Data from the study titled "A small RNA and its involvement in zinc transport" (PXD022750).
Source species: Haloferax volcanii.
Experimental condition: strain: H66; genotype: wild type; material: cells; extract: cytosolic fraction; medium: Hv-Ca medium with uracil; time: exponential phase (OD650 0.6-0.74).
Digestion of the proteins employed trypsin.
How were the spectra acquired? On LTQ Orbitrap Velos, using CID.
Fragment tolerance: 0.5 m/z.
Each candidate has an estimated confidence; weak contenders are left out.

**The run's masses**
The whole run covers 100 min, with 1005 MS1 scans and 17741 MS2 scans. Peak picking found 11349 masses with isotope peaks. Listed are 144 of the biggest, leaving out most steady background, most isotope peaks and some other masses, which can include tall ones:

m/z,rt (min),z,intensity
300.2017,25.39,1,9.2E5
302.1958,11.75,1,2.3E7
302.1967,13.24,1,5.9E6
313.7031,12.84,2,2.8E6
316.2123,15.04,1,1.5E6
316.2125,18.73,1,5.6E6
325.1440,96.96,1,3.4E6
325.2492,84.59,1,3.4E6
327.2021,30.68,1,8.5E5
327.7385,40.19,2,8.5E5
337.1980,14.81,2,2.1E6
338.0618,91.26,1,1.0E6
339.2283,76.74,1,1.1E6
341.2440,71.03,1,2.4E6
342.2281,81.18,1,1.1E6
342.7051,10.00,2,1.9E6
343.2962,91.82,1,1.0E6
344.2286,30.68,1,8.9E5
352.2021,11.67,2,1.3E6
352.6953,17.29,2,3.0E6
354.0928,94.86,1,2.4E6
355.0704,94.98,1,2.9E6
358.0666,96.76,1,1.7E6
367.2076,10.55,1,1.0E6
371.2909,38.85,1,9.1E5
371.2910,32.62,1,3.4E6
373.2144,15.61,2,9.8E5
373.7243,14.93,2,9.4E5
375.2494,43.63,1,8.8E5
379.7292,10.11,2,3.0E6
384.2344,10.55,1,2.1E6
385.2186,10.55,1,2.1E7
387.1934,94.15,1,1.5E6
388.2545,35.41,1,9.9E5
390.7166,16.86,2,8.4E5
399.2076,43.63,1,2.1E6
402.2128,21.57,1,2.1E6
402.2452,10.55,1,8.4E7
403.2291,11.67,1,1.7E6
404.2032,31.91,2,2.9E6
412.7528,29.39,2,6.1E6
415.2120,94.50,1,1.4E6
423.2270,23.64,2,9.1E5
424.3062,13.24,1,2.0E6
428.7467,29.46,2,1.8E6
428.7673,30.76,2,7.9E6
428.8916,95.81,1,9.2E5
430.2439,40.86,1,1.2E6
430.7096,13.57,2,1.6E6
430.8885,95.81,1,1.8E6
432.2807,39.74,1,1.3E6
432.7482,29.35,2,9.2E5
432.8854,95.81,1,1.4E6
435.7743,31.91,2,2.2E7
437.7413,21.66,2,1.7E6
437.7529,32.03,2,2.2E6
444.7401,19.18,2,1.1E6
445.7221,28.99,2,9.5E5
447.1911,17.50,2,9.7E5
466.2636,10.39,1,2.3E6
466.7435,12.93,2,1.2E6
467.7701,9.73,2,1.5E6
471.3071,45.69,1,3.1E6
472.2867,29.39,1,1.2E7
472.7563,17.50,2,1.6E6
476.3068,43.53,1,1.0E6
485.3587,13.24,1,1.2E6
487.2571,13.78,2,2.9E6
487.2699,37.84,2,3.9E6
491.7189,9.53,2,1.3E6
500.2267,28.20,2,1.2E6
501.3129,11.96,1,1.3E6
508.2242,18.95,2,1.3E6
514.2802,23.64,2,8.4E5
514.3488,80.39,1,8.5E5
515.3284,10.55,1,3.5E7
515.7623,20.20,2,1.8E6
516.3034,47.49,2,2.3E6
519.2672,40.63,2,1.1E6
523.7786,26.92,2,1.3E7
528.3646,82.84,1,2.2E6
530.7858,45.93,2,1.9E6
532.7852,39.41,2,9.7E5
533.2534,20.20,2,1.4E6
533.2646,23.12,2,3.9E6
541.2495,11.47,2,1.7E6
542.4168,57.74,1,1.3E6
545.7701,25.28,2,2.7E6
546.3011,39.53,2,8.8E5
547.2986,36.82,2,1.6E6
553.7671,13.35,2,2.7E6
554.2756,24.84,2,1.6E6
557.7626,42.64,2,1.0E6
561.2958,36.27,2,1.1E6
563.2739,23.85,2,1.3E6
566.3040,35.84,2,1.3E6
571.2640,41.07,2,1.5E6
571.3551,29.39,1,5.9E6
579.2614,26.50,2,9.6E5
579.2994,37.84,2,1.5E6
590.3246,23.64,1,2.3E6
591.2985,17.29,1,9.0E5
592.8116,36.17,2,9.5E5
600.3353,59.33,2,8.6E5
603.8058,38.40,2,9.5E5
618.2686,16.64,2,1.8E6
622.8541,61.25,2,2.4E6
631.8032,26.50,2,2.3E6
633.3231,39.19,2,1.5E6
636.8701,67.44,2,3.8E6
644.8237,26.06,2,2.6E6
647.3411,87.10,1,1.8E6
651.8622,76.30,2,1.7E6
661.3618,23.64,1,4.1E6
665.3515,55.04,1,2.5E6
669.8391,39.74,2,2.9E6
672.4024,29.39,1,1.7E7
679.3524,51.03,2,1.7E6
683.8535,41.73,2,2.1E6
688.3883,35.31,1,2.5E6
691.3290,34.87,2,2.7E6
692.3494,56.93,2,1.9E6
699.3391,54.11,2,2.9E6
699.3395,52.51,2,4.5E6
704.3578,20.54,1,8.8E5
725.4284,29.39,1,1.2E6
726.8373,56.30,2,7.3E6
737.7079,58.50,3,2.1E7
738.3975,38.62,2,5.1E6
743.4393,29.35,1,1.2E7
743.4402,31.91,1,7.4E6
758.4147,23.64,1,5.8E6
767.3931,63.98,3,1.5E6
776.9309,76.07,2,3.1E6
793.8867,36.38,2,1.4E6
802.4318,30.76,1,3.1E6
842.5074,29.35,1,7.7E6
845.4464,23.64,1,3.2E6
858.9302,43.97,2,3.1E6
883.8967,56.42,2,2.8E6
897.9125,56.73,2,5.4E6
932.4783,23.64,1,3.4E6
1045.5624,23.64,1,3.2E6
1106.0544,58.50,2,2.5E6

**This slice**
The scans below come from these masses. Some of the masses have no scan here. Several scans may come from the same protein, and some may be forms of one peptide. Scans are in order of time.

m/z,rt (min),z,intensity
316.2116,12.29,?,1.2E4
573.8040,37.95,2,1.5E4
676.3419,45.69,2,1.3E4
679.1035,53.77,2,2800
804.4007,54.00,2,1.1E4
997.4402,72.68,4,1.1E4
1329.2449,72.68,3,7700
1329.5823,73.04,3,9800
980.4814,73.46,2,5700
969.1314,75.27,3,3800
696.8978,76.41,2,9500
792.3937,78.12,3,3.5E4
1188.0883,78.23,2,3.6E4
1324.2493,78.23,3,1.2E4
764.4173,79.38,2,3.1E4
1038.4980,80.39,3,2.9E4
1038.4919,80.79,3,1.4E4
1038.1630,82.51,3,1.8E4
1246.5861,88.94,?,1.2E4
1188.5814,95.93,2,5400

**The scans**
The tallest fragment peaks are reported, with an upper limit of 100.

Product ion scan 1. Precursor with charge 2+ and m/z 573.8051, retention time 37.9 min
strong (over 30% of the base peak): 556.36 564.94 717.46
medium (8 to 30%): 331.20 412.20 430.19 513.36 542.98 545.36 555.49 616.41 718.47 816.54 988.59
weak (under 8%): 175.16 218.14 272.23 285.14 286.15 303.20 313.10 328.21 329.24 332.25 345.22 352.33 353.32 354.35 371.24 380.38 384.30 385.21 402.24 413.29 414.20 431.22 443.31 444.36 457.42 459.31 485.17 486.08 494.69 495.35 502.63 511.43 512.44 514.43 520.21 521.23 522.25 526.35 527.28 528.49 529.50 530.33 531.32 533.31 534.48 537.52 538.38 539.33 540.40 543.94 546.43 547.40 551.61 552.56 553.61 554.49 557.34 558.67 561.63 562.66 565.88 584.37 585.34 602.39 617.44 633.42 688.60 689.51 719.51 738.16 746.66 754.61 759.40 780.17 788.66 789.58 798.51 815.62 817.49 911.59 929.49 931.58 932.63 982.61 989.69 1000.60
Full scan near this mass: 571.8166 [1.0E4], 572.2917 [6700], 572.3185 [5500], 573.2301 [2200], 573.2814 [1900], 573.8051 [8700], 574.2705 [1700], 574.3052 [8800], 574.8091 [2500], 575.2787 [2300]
Candidate sequences:
1. GTGDVTADVLAK, probability 99%
Protein: Thermosome subunit 3 (cct3, Q9HHA2)
Marked peaks: 313.10 b4-H2O; 331.20 b4 or y3; 402.24 a5; 412.20 b5-H2O; 430.19 b5; 431.22 b5 13C; 513.36 b6-H2O; 514.43 b6-H2O 13C; 531.32 b6; 545.36 y5; 546.43 y5 13C; 564.94 parent-H2O++; 584.37 b7-H2O; 602.39 b7; 616.41 y6; 617.44 y6 13C; 717.46 y7; 718.47 y7 13C; 816.54 y8; 817.49 y8 13C; 929.49 b10; 931.58 y9; 932.63 y9 13C; 982.61 b11-H2O; 988.59 y10; 989.69 y10 13C; 1000.60 b11

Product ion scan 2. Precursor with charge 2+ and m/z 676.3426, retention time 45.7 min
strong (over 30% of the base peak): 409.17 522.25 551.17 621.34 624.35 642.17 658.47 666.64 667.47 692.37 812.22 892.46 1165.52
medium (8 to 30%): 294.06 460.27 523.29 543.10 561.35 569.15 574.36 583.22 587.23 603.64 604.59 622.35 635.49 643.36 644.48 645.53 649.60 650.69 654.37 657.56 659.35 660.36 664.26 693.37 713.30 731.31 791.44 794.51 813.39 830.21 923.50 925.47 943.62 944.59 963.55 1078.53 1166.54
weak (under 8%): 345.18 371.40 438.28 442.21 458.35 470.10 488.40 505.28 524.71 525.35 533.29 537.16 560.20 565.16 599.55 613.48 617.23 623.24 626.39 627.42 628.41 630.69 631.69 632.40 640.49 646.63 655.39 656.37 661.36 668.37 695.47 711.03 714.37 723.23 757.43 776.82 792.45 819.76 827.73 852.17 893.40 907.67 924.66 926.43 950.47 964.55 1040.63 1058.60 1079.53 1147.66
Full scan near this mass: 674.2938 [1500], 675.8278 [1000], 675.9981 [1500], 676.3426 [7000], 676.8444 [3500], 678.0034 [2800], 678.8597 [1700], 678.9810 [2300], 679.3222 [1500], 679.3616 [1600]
Candidate sequences:
1. SVSDATVAVLDM[Oxidation]K, probability 99%
Protein: Thermosome subunit 3 (cct3, Q9HHA2)
Marked peaks: 294.06 y2; 409.17 y3; 442.21 b5-H2O; 460.27 b5; 505.28 y4-NH3; 522.25 y4; 523.29 y4 13C; 533.29 a6; 561.35 b6; 583.22 y11++; 621.34 y5; 622.35 y5 13C; 660.36 b7; 661.36 b7 13C; 667.47 parent-H2O++; 692.37 y6; 693.37 y6 13C; 713.30 b8-H2O; 714.37 b8-H2O 13C; 731.31 b8; 791.44 y7; 792.45 y7 13C; 892.46 y8; 893.40 y8 13C; 925.47 b10-H2O; 926.43 b10-H2O 13C; 943.62 b10; 944.59 b10 13C; 963.55 y9; 964.55 y9 13C; 1058.60 b11; 1078.53 y10; 1079.53 y10 13C; 1147.66 y11-H2O; 1165.52 y11; 1166.54 y11 13C

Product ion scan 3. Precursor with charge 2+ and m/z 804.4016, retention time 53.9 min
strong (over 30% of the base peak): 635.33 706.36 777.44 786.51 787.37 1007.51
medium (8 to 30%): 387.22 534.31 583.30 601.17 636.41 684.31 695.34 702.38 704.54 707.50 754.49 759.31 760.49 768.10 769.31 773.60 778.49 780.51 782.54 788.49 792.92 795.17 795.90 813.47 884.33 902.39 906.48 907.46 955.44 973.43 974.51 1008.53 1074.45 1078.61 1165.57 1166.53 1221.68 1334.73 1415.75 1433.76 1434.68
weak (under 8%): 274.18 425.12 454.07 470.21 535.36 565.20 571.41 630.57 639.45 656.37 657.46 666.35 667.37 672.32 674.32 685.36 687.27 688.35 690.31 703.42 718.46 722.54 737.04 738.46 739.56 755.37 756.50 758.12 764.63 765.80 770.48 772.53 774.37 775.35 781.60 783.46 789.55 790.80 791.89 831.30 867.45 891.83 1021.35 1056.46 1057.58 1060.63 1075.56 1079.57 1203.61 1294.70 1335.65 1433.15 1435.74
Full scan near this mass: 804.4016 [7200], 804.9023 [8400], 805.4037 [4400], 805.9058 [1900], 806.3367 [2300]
Candidate sequences:
1. EAIESATEAATM[Oxidation]IVR, probability 99%
Protein: Thermosome subunit 3 (cct3, Q9HHA2)
Marked peaks: 274.18 y2; 387.22 y3; 425.12 b4-H2O; 534.31 y4; 535.36 y4 13C; 583.30 b6-H2O; 601.17 b6; 635.33 y5; 636.41 y5 13C; 674.32 a7; 684.31 b7-H2O; 685.36 b7-H2O 13C; 688.35 y6-H2O; 702.38 b7; 703.42 b7 13C; 704.54 y13++; 706.36 y6; 707.50 y6 13C; 777.44 y7; 778.49 y7 13C; 831.30 b8; 884.33 b9-H2O; 902.39 b9; 906.48 y8; 907.46 y8 13C; 955.44 b10-H2O; 973.43 b10; 974.51 b10 13C; 1007.51 y9; 1008.53 y9 13C; 1056.46 b11-H2O; 1060.63 y10-H2O; 1074.45 b11; 1075.56 b11 13C; 1078.61 y10; 1079.57 y10 13C; 1165.57 y11; 1166.53 y11 13C; 1203.61 b12-H2O; 1294.70 y12; 1334.73 b13; 1335.65 b13 13C; 1415.75 b14-H2O; 1433.76 b14; 1434.68 b14 13C

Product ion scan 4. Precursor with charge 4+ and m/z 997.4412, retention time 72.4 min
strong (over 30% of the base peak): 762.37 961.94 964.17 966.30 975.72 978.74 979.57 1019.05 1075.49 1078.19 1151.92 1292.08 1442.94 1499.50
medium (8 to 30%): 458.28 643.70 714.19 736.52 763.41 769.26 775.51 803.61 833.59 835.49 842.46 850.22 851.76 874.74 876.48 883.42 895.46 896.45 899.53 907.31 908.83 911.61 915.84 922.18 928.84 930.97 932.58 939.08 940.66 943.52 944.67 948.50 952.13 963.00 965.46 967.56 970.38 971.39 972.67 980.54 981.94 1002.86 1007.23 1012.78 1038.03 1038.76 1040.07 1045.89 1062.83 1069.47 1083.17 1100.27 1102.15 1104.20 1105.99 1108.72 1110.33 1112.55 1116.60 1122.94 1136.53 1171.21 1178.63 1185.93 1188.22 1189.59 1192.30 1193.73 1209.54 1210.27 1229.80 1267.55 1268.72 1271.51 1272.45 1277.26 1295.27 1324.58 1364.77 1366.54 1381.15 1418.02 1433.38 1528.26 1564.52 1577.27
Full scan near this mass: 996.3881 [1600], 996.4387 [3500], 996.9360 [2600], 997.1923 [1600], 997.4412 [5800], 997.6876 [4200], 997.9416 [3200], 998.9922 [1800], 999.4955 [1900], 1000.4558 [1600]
Candidate sequences:
1. DADFGGISPEPSAENLGGLAEAM[Oxidation]AEHDADLGVANDGDADR selected as M+1, probability 55%
Protein: Phosphoglucomutase/phosphomannomutase family protein (JK351_05565, A0A8T5CJY9), if the peptide is right
Marked peaks: 762.37 y7; 842.46 b9-H2O; 971.39 b10-H2O or y10-H2O; 1075.49 y32+++; 1136.53 y22++; 1193.73 y24++; 1292.08 b26++; 1442.94 b29++; 1499.50 y30++ or b30++; 1577.27 b32++

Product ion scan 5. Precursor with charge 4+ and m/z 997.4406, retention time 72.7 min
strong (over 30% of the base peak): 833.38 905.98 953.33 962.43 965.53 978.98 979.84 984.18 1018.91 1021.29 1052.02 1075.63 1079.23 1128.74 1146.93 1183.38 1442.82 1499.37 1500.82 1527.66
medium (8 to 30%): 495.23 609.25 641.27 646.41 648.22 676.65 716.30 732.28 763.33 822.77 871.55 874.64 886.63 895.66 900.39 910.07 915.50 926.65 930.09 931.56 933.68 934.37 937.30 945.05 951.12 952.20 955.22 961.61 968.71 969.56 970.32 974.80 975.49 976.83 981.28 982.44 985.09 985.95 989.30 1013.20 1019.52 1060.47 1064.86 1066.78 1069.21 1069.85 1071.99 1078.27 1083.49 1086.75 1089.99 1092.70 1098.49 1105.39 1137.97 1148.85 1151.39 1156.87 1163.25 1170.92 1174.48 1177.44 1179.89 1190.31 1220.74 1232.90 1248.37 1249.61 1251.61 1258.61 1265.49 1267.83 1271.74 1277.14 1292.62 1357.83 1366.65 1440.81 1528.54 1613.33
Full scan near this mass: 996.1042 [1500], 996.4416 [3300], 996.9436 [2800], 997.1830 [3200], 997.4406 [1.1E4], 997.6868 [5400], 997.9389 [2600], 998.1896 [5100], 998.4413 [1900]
Candidate sequences:
1. DADFGGISPEPSAENLGGLAEAM[Oxidation]AEHDADLGVANDGDADR selected as M+1, probability 80%
Protein: Phosphoglucomutase/phosphomannomutase family protein (JK351_05565, A0A8T5CJY9), if the peptide is right
Marked peaks: 648.22 y6; 763.33 b8; 833.38 y8; 979.84 y19++; 989.30 y10 or b10; 1442.82 b29++; 1499.37 y30++ or b30++; 1527.66 b31++

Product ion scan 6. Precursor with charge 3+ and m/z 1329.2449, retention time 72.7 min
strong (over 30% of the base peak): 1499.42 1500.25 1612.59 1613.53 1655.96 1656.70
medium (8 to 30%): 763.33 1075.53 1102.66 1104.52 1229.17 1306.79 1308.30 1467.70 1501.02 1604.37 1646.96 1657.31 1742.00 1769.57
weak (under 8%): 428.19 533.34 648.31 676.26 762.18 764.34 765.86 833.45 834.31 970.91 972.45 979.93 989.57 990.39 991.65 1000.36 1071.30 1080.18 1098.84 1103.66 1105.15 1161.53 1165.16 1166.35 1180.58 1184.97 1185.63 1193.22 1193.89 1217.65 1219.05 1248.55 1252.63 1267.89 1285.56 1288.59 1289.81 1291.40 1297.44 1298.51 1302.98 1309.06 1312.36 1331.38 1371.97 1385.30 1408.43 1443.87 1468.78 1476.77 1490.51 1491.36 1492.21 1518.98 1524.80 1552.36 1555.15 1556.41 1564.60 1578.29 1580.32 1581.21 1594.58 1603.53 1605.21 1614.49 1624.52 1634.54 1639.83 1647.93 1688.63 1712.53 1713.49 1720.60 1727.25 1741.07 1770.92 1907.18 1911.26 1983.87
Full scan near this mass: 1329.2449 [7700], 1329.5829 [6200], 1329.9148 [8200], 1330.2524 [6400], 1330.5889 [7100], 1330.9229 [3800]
Candidate sequences:
1. DADFGGISPEPSAENLGGLAEAM[Oxidation]AEHDADLGVANDGDADR, probability 98%
Protein: Phosphoglucomutase/phosphomannomutase family protein (JK351_05565, A0A8T5CJY9)
Marked peaks: 533.34 y5; 648.31 y6; 676.26 b7; 762.18 y7; 763.33 b8; 764.34 b8 13C; 833.45 y8; 1075.53 y32+++; 1080.18 y21++; 1102.66 y11; 1103.66 y11 13C; 1104.52 y33+++; 1165.16 y23++; 1217.65 y12; 1229.17 y37+++; 1288.59 y13; 1306.79 y26++; 1385.30 b28++; 1499.42 y30++ or b30++; 1612.59 y32++ or b33++; 1639.83 b17-H2O; 1646.96 y33-H2O++; 1655.96 y33++; 1727.25 b35++; 1769.57 y36++

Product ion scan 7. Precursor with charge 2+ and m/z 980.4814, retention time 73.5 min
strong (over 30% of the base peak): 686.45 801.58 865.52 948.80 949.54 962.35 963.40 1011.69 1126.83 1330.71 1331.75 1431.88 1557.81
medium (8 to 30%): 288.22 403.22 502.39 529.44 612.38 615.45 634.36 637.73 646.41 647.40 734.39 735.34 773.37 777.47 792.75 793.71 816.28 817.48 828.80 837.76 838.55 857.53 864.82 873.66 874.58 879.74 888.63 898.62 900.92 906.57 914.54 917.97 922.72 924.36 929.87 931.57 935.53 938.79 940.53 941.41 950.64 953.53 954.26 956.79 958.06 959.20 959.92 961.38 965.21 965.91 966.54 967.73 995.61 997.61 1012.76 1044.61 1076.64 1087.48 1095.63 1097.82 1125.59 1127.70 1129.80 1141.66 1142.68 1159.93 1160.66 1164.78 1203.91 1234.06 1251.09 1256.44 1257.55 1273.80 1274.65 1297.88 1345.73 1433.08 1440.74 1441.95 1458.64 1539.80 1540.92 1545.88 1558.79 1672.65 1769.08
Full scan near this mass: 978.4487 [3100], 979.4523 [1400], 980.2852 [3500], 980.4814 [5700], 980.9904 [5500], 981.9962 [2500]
Candidate sequences:
1. TLAENTGM[Oxidation]DPIDALVDLR, probability 90%
Protein: Thermosome subunit 3 (cct3, Q9HHA2)
Marked peaks: 288.22 y2; 403.22 y3; 502.39 y4; 529.44 b5; 612.38 b6-H2O; 615.45 y5; 686.45 y6; 801.58 y7; 873.66 y16++; 914.54 y8; 949.54 b9; 950.64 b9 13C; 1011.69 y9; 1012.76 y9 13C; 1126.83 y10; 1127.70 y10 13C; 1141.66 b11-H2O; 1142.68 b11-H2O 13C; 1257.55 b12-NH3; 1273.80 y11; 1274.65 b12; 1330.71 y12; 1331.75 y12 13C; 1345.73 b13; 1431.88 y13; 1440.74 b14-H2O; 1458.64 b14; 1539.80 b15-H2O; 1540.92 b15-H2O 13C; 1545.88 y14; 1557.81 b15; 1558.79 b15 13C

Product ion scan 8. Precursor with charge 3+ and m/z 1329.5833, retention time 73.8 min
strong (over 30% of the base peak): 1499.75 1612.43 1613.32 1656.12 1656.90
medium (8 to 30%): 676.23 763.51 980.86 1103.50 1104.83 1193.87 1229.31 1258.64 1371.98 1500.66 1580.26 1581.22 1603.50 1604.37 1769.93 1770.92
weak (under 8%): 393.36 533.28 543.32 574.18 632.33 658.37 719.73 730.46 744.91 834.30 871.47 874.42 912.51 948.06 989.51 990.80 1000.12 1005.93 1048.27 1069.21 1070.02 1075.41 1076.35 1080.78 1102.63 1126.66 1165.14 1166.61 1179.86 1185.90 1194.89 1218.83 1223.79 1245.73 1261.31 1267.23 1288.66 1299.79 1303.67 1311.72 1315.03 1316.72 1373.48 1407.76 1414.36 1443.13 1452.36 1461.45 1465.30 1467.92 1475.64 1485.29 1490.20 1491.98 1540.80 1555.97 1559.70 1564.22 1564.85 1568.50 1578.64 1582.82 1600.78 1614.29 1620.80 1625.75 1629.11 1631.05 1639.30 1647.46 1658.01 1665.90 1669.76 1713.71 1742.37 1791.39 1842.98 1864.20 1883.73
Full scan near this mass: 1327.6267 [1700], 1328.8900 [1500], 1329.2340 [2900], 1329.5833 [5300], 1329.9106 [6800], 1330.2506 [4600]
Compared with scan 6, the neutral mass is about 1.02 Da heavier. Shared peaks include scan 6's b7, y5, y33++, y33+++, y36++ and y37+++.
Candidate sequences:
1. DADFGGISPEPSAENLGGLAEAM[Oxidation]AEHDADLGVAN[Deamidated]DGDADR, probability 75%
Protein: Phosphoglucomutase/phosphomannomutase family protein (JK351_05565, A0A8T5CJY9), if the peptide is right
Marked peaks: 533.28 y5; 658.37 b7-H2O; 676.23 b7; 763.51 y7 or b8; 980.86 y19++; 989.51 b10; 1103.50 y11; 1104.83 y33+++; 1193.87 y24++; 1229.31 y37+++; 1371.98 y27++; 1407.76 y28++; 1564.22 y31++; 1582.82 b16-H2O; 1600.78 b16; 1612.43 y32++ or b33++; 1656.12 y33++; 1769.93 y36++

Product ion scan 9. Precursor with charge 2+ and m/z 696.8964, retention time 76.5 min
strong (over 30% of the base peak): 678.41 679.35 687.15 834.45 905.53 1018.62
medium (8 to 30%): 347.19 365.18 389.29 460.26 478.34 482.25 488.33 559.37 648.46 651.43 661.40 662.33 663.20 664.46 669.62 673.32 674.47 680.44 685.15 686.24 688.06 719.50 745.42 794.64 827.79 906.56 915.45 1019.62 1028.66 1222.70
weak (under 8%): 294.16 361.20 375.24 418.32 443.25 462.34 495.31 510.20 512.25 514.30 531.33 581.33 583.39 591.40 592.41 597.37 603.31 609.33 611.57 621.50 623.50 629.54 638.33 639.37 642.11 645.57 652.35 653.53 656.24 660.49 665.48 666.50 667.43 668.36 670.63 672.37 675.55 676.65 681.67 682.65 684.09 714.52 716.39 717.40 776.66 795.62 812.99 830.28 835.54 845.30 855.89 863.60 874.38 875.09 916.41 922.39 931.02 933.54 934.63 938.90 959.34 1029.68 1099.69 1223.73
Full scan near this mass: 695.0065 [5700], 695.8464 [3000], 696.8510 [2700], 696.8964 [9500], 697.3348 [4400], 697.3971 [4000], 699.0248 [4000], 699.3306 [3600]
Candidate sequences:
1. VAGFLADAGILAFK, probability 99%
Protein: Thermosome subunit 3 (cct3, Q9HHA2)
Marked peaks: 294.16 y2; 347.19 a4 or y3-H2O; 365.18 y3; 375.24 b4; 460.26 a5 or y4-H2O; 478.34 y4; 488.33 b5; 531.33 a6; 559.37 b6; 591.40 y5; 648.46 y6; 674.47 b7; 675.55 b7 13C; 719.50 y7; 745.42 b8; 834.45 y8; 835.54 y8 13C; 905.53 y9; 906.56 y9 13C; 915.45 b10; 916.41 b10 13C; 1018.62 y10; 1019.62 y10 13C; 1028.66 b11; 1029.68 b11 13C; 1099.69 b12; 1222.70 y12; 1223.73 y12 13C

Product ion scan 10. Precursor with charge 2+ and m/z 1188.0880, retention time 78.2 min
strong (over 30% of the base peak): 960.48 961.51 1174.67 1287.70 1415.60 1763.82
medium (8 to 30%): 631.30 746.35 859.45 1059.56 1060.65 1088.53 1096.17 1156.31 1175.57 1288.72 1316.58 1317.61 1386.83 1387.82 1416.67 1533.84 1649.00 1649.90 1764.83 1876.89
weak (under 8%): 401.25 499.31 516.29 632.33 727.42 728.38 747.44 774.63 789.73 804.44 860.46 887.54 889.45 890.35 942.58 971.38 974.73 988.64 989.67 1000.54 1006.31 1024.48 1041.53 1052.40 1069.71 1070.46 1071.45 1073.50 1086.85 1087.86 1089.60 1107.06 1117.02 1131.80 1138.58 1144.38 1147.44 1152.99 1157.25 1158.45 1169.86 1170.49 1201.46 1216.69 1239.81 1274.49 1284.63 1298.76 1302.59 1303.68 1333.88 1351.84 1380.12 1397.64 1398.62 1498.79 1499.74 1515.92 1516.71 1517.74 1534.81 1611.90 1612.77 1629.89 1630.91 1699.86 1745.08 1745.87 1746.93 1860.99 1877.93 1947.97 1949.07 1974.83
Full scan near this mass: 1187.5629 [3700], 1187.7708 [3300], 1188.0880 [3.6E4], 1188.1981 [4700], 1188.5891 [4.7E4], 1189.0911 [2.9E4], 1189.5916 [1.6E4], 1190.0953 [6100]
Candidate sequences:
1. IAQDAIDDM[Oxidation]VLDVTLDDDLLR, probability 99%
Protein: Thermosome subunit 3 (cct3, Q9HHA2)
Marked peaks: 401.25 y3; 516.29 y4; 631.30 y5; 632.33 y5 13C; 727.42 b7; 746.35 y6; 747.44 y6 13C; 859.45 y7; 860.46 y7 13C; 942.58 y8-H2O; 960.48 y8; 961.51 y8 13C; 971.38 b9-H2O; 1041.53 y9-H2O; 1059.56 y9; 1060.65 y9 13C; 1070.46 b10-H2O; 1088.53 b10; 1089.60 b10 13C; 1096.17 y19++; 1174.67 y10; 1175.57 y10 13C; 1201.46 b11; 1287.70 y11; 1288.72 y11 13C; 1316.58 b12; 1317.61 b12 13C; 1386.83 y12; 1387.82 y12 13C; 1397.64 b13-H2O; 1398.62 b13-NH3; 1415.60 b13; 1416.67 b13 13C; 1498.79 b14-H2O; 1499.74 b14-NH3; 1533.84 y13; 1534.81 y13 13C; 1629.89 b15; 1630.91 b15 13C; 1649.00 y14; 1649.90 y14 13C; 1745.87 y15-H2O; 1746.93 y15-H2O 13C; 1763.82 y15; 1764.83 y15 13C; 1876.89 y16; 1877.93 y16 13C; 1947.97 y17; 1949.07 y17 13C; 1974.83 b18

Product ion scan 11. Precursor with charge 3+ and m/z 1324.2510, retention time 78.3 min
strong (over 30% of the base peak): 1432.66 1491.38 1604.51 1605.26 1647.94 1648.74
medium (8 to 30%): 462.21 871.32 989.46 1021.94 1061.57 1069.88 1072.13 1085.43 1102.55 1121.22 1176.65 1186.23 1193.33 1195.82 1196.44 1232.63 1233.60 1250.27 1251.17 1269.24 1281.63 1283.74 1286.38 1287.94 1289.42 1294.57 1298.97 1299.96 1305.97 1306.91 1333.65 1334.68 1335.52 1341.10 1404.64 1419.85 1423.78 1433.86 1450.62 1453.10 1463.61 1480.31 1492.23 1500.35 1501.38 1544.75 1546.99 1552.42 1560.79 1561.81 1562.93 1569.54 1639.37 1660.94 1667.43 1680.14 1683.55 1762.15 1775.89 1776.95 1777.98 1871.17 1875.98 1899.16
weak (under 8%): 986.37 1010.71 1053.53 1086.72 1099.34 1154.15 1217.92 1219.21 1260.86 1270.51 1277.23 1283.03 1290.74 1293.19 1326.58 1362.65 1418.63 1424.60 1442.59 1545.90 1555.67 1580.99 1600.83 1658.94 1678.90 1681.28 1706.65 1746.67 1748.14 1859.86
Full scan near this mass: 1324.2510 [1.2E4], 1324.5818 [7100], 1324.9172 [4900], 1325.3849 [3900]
Candidate sequences:
1. DADFGGISPEPSAENLGGLAEAMAEHDADLGVANDGDADR selected as M+1, probability 60%
Protein: Phosphoglucomutase/phosphomannomutase family protein (JK351_05565, A0A8T5CJY9), if the peptide is right
Marked peaks: 989.46 y10 or b10; 1072.13 y21++; 1085.43 y11-NH3; 1086.72 b11; 1102.55 y11; 1270.51 y13-H2O; 1298.97 y26++; 1442.59 y29++; 1491.38 y30++ or b30++; 1555.67 y31++; 1569.54 b32++; 1600.83 b16; 1604.51 y32++; 1647.94 y33++; 1748.14 b36++

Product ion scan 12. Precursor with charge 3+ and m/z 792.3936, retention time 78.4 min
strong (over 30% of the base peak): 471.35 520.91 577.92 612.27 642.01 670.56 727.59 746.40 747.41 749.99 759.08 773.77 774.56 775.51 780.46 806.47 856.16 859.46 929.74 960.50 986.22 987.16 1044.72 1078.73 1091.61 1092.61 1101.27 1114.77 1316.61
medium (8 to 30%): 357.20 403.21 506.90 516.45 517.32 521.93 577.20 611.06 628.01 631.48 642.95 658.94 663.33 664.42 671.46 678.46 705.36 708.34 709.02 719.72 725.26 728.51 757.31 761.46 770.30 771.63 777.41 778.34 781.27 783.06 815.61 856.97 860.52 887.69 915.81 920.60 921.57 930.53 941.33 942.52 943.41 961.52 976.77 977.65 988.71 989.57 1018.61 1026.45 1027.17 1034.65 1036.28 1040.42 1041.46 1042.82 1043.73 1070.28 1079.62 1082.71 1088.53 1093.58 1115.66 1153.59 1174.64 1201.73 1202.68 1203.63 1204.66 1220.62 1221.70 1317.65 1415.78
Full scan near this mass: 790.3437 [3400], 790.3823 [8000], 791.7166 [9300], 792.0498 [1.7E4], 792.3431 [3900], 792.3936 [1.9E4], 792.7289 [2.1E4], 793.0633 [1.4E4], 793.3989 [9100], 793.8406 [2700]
Same neutral mass as scan 10, in a different charge state and at about the same time. Recurring here: scan 10's b12, b13, y4, y5, y6, y7, y8 and y10.
Candidate sequences:
1. IAQDAIDDM[Oxidation]VLDVTLDDDLLR, probability 99%
Protein: Thermosome subunit 3 (cct3, Q9HHA2)
Marked peaks: 516.45 y4; 612.27 b6; 631.48 y5; 658.94 b12++; 708.34 b13++; 746.40 y6; 747.41 y6 13C; 749.99 b14-H2O++; 759.08 b14++; 806.47 b15-H2O++; 815.61 b15++; 859.46 y7; 860.52 y7 13C; 942.52 y8-H2O; 943.41 y8-H2O 13C; 960.50 y8; 961.52 y8 13C; 1044.72 b19++; 1088.53 b10; 1101.27 b20++; 1174.64 y10; 1201.73 b11; 1202.68 b11 13C; 1316.61 b12; 1317.65 b12 13C; 1415.78 b13

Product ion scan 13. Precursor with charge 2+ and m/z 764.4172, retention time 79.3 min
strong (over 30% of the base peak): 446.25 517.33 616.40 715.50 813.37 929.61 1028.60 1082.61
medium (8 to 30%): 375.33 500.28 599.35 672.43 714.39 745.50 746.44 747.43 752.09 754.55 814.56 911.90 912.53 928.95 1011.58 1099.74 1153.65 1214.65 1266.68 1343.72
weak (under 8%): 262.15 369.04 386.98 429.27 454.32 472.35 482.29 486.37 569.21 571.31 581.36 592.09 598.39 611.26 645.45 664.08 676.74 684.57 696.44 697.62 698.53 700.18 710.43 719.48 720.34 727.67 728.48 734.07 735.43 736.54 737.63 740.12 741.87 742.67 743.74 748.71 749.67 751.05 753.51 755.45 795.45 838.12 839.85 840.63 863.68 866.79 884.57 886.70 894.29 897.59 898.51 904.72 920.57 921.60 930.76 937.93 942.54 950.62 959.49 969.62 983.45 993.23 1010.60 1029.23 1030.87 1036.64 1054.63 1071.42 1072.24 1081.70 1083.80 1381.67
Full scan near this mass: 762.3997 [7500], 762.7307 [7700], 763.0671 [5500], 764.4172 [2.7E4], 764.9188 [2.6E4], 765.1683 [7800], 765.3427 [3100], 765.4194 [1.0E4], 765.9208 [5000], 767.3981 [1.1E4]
Candidate sequences:
1. AIEDAVDVVVAAIDK, probability 99%
Protein: Thermosome subunit 3 (cct3, Q9HHA2)
Marked peaks: 262.15 y2; 375.33 y3; 446.25 y4; 472.35 a5; 482.29 b5-H2O; 500.28 b5; 517.33 y5; 571.31 a6; 581.36 b6-H2O; 598.39 y6-H2O; 599.35 b6; 616.40 y6; 672.43 y13++; 696.44 b7-H2O; 714.39 b7; 715.50 y7; 795.45 b8-H2O; 813.37 b8; 814.56 y8; 912.53 b9; 929.61 y9; 930.76 y9 13C; 1010.60 y10-H2O; 1011.58 b10; 1028.60 y10; 1054.63 a11; 1081.70 y11-H2O; 1082.61 b11; 1083.80 b11 13C; 1099.74 y11; 1153.65 b12; 1214.65 y12; 1266.68 b13; 1343.72 y13; 1381.67 b14

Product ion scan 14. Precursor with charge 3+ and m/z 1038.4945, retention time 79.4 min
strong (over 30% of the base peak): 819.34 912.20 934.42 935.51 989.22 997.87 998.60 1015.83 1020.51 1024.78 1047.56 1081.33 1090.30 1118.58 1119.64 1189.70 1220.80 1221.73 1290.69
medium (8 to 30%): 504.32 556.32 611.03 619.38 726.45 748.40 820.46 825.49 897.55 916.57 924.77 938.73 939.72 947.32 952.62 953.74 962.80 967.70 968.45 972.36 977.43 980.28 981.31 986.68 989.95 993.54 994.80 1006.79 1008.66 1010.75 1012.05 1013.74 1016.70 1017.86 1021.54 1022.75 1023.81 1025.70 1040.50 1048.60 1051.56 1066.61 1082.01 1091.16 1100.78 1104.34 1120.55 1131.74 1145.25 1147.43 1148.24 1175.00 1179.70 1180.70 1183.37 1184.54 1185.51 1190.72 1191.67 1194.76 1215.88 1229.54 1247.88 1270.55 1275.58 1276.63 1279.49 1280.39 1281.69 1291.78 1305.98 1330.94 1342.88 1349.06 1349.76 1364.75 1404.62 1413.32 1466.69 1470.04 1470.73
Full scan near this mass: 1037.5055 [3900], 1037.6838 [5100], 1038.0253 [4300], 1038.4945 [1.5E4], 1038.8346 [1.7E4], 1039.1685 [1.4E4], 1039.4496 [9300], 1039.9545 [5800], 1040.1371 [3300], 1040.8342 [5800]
Candidate sequences:
1. KSEVDTEYNITSVDQ[Deamidated]LTAAIDAEDSELR, probability 65%
2. KSEVDTEYNITSVDQLTAAIDAEDSELR selected as M+1, probability 20%
3. KSEVDTEYN[Deamidated]ITSVDQLTAAIDAEDSELR, probability 10%
Protein: Thermosome subunit 3 (cct3, Q9HHA2)
Marked peaks for the first candidate: 504.32 y4; 619.38 y5; 748.40 y6; 819.34 y7; 820.46 y7 13C; 934.42 y8; 935.51 y8 13C; 998.60 b18++; 1024.78 y19++; 1047.56 y9; 1048.60 y9 13C; 1118.58 y10; 1119.64 y10 13C; 1148.24 b21++; 1189.70 y11; 1190.72 y11 13C; 1290.69 y12; 1291.78 y12 13C; 1466.69 b13

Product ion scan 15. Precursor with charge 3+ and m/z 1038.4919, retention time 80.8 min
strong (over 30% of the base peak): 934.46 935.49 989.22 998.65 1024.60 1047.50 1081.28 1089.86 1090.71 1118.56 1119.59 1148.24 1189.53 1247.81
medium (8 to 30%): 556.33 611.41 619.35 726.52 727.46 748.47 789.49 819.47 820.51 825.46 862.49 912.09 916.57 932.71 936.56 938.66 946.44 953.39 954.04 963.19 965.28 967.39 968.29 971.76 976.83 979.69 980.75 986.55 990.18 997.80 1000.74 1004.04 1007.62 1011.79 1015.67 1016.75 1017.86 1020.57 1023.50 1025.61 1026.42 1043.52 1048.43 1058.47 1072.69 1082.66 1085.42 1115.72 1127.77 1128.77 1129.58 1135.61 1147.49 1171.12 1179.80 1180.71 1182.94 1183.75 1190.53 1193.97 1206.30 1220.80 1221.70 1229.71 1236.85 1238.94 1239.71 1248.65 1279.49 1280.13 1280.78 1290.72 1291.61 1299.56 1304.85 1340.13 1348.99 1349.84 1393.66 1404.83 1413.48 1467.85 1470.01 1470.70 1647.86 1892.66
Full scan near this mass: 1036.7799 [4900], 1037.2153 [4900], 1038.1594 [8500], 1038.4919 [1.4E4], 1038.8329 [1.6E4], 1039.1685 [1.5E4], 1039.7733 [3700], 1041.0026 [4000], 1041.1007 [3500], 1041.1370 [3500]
Candidate sequences:
1. KSEVDTEYNITSVDQ[Deamidated]LTAAIDAEDSELR, probability 70%
2. KSEVDTEYN[Deamidated]ITSVDQLTAAIDAEDSELR, probability 10%
Localization is not certain.
Protein: Thermosome subunit 3 (cct3, Q9HHA2), if the peptide is right
Marked peaks for the first candidate: 619.35 y5; 748.47 y6; 789.49 b7; 819.47 y7; 820.51 y7 13C; 934.46 y8; 935.49 y8 13C; 963.19 b17++; 968.29 y18++; 998.65 b18++; 1024.60 y19++; 1047.50 y9; 1048.43 y9 13C; 1090.71 b20++; 1118.56 y10; 1119.59 y10 13C; 1148.24 b21++; 1183.75 b22++; 1189.53 y11; 1190.53 y11 13C; 1290.72 y12; 1291.61 y12 13C; 1404.83 b26-H2O++; 1647.86 y15

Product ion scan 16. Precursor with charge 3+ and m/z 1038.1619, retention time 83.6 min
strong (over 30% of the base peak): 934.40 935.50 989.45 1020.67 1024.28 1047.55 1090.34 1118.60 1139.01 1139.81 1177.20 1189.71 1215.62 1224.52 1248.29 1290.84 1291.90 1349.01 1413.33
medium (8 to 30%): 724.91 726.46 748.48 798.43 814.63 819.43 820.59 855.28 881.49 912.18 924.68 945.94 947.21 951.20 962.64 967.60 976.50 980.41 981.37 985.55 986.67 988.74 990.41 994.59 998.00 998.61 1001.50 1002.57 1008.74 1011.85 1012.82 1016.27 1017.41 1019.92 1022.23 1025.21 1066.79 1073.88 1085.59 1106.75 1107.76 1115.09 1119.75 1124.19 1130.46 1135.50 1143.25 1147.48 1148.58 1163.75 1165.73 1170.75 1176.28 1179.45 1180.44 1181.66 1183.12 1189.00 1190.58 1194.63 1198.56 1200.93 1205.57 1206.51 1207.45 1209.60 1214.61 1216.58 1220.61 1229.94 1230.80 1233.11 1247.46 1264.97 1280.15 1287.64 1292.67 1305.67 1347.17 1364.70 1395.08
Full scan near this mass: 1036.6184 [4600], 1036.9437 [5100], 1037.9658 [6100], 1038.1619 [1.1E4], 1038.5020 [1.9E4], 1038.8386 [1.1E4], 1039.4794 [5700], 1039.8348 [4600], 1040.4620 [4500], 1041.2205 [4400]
Candidate sequences:
1. KSEVDTEYNITSVDQLTAAIDAEDSELR, probability 99%
Protein: Thermosome subunit 3 (cct3, Q9HHA2)
Marked peaks: 748.48 y6; 819.43 y7; 912.18 b16++; 934.40 y8; 935.50 y8 13C; 962.64 b17++; 967.60 y18++; 998.00 b18++; 1024.28 y19++; 1047.55 y9; 1090.34 b20++; 1118.60 y10; 1119.75 y10 13C; 1183.12 b22++; 1189.71 y11; 1190.58 y11 13C; 1290.84 y12; 1291.90 y12 13C; 1349.01 b25++; 1413.33 b26++

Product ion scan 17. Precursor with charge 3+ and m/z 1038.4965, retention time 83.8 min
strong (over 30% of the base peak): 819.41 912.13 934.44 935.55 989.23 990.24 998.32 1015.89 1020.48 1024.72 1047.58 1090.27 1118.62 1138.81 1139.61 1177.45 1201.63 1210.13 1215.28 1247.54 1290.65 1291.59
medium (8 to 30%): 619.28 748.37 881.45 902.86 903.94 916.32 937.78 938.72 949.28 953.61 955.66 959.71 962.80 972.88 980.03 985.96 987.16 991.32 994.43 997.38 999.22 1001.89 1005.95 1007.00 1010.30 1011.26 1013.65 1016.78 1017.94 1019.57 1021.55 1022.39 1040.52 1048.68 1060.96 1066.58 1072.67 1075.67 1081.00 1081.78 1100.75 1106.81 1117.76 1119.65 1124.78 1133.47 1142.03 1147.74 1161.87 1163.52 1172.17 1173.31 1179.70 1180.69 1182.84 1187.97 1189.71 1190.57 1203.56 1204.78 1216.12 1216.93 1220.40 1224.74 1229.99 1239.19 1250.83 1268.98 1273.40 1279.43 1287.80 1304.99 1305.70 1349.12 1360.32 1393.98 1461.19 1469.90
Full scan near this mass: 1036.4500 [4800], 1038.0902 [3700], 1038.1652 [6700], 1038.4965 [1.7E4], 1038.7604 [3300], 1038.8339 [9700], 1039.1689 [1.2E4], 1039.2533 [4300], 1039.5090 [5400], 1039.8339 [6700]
Candidate sequences:
1. KSEVDTEYNITSVDQLTAAIDAEDSELR selected as M+1, probability 80%
2. KSEVDTEYNITSVDQ[Deamidated]LTAAIDAEDSELR, probability 5%
Protein: Thermosome subunit 3 (cct3, Q9HHA2)
Marked peaks for the first candidate: 619.28 y5; 748.37 y6; 819.41 y7; 912.13 b16++; 934.44 y8; 935.55 y8 13C; 998.32 b18++; 1047.58 y9; 1048.68 y9 13C; 1066.58 b9; 1090.27 b20++; 1118.62 y10; 1119.65 y10 13C; 1147.74 b21++; 1189.71 y11; 1190.57 y11 13C; 1247.54 b23++; 1290.65 y12; 1291.59 y12 13C; 1469.90 b27++

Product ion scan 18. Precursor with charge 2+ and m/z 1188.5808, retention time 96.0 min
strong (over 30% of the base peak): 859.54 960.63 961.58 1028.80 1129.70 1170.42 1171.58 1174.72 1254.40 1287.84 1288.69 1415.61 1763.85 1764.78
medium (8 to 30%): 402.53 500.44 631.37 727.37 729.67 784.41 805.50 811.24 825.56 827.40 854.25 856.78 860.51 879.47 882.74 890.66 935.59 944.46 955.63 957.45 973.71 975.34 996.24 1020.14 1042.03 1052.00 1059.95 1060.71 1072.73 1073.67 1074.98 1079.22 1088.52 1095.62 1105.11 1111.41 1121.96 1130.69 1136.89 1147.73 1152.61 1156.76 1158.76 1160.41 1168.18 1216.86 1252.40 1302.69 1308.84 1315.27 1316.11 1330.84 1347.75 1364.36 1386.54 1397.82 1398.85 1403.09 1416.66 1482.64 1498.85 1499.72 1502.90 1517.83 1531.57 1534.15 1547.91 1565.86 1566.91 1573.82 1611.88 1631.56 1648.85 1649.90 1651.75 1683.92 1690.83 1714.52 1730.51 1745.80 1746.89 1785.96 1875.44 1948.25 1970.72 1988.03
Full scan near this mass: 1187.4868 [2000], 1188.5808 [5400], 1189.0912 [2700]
Candidate sequences:
1. IAQDAIDDM[Oxidation]VLDVTLDDDLLR selected as M+1, probability 90%
Protein: Thermosome subunit 3 (cct3, Q9HHA2)
Marked peaks: 631.37 y5; 727.37 b7; 859.54 y7; 860.51 y7 13C; 882.74 y15++; 960.63 y8; 961.58 y8 13C; 1088.52 b10; 1174.72 y10; 1287.84 y11; 1397.82 b13-H2O; 1398.85 b13-H2O 13C; 1415.61 b13; 1416.66 b13 13C; 1498.85 b14-H2O; 1499.72 b14-NH3; 1611.88 b15-H2O; 1648.85 y14; 1649.90 y14 13C; 1763.85 y15; 1764.78 y15 13C

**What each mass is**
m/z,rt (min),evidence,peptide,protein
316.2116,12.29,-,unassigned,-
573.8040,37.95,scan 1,GTGDVTADVLAK,cct3
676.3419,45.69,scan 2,SVSDATVAVLDM[Oxidation]K,cct3
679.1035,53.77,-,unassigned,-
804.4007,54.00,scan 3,EAIESATEAATM[Oxidation]IVR,cct3
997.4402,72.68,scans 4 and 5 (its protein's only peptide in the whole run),DADFGGISPEPSAENLGGLAEAM[Oxidation]AEHDADLGVANDGDADR selected as M+1 (uncertain),"Phosphoglucomutase/phosphomannomutase family protein (A0A8T5CJY9), if the peptide is right (rests on one peptide)"
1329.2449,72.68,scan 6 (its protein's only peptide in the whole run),DADFGGISPEPSAENLGGLAEAM[Oxidation]AEHDADLGVANDGDADR,Phosphoglucomutase/phosphomannomutase family protein (A0A8T5CJY9) (rests on one peptide)
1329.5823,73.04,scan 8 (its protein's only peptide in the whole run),DADFGGISPEPSAENLGGLAEAM[Oxidation]AEHDADLGVAN[Deamidated]DGDADR (uncertain),"Phosphoglucomutase/phosphomannomutase family protein (A0A8T5CJY9), if the peptide is right (rests on one peptide)"
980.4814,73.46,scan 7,TLAENTGM[Oxidation]DPIDALVDLR,cct3
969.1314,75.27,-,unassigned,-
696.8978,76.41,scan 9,VAGFLADAGILAFK,cct3
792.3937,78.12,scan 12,IAQDAIDDM[Oxidation]VLDVTLDDDLLR,cct3
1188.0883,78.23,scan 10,IAQDAIDDM[Oxidation]VLDVTLDDDLLR,cct3
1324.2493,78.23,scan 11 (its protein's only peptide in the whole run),DADFGGISPEPSAENLGGLAEAMAEHDADLGVANDGDADR selected as M+1 (uncertain),"Phosphoglucomutase/phosphomannomutase family protein (A0A8T5CJY9), if the peptide is right (rests on one peptide)"
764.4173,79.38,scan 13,AIEDAVDVVVAAIDK,cct3
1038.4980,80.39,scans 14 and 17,KSEVDTEYNITSVDQLTAAIDAEDSELR selected as M+1 (modification uncertain),cct3
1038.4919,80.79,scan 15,KSEVDTEYNITSVDQ[Deamidated]LTAAIDAEDSELR (uncertain),"cct3, if the peptide is right"
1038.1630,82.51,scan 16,KSEVDTEYNITSVDQLTAAIDAEDSELR,cct3
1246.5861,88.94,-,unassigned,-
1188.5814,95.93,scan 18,IAQDAIDDM[Oxidation]VLDVTLDDDLLR selected as M+1,cct3

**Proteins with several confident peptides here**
- Scans 1, 2, 3, 7, 9, 10, 12, 13, 14, 16, 17 and 18: 8 peptides of Thermosome subunit 3 (cct3, Q9HHA2). These scans cover residues 134-154, 165-176, 231-243, 248-275, 299-312, 388-402, 448-465 and 502-516 of its 524 residues. Scan 15 may belong here too.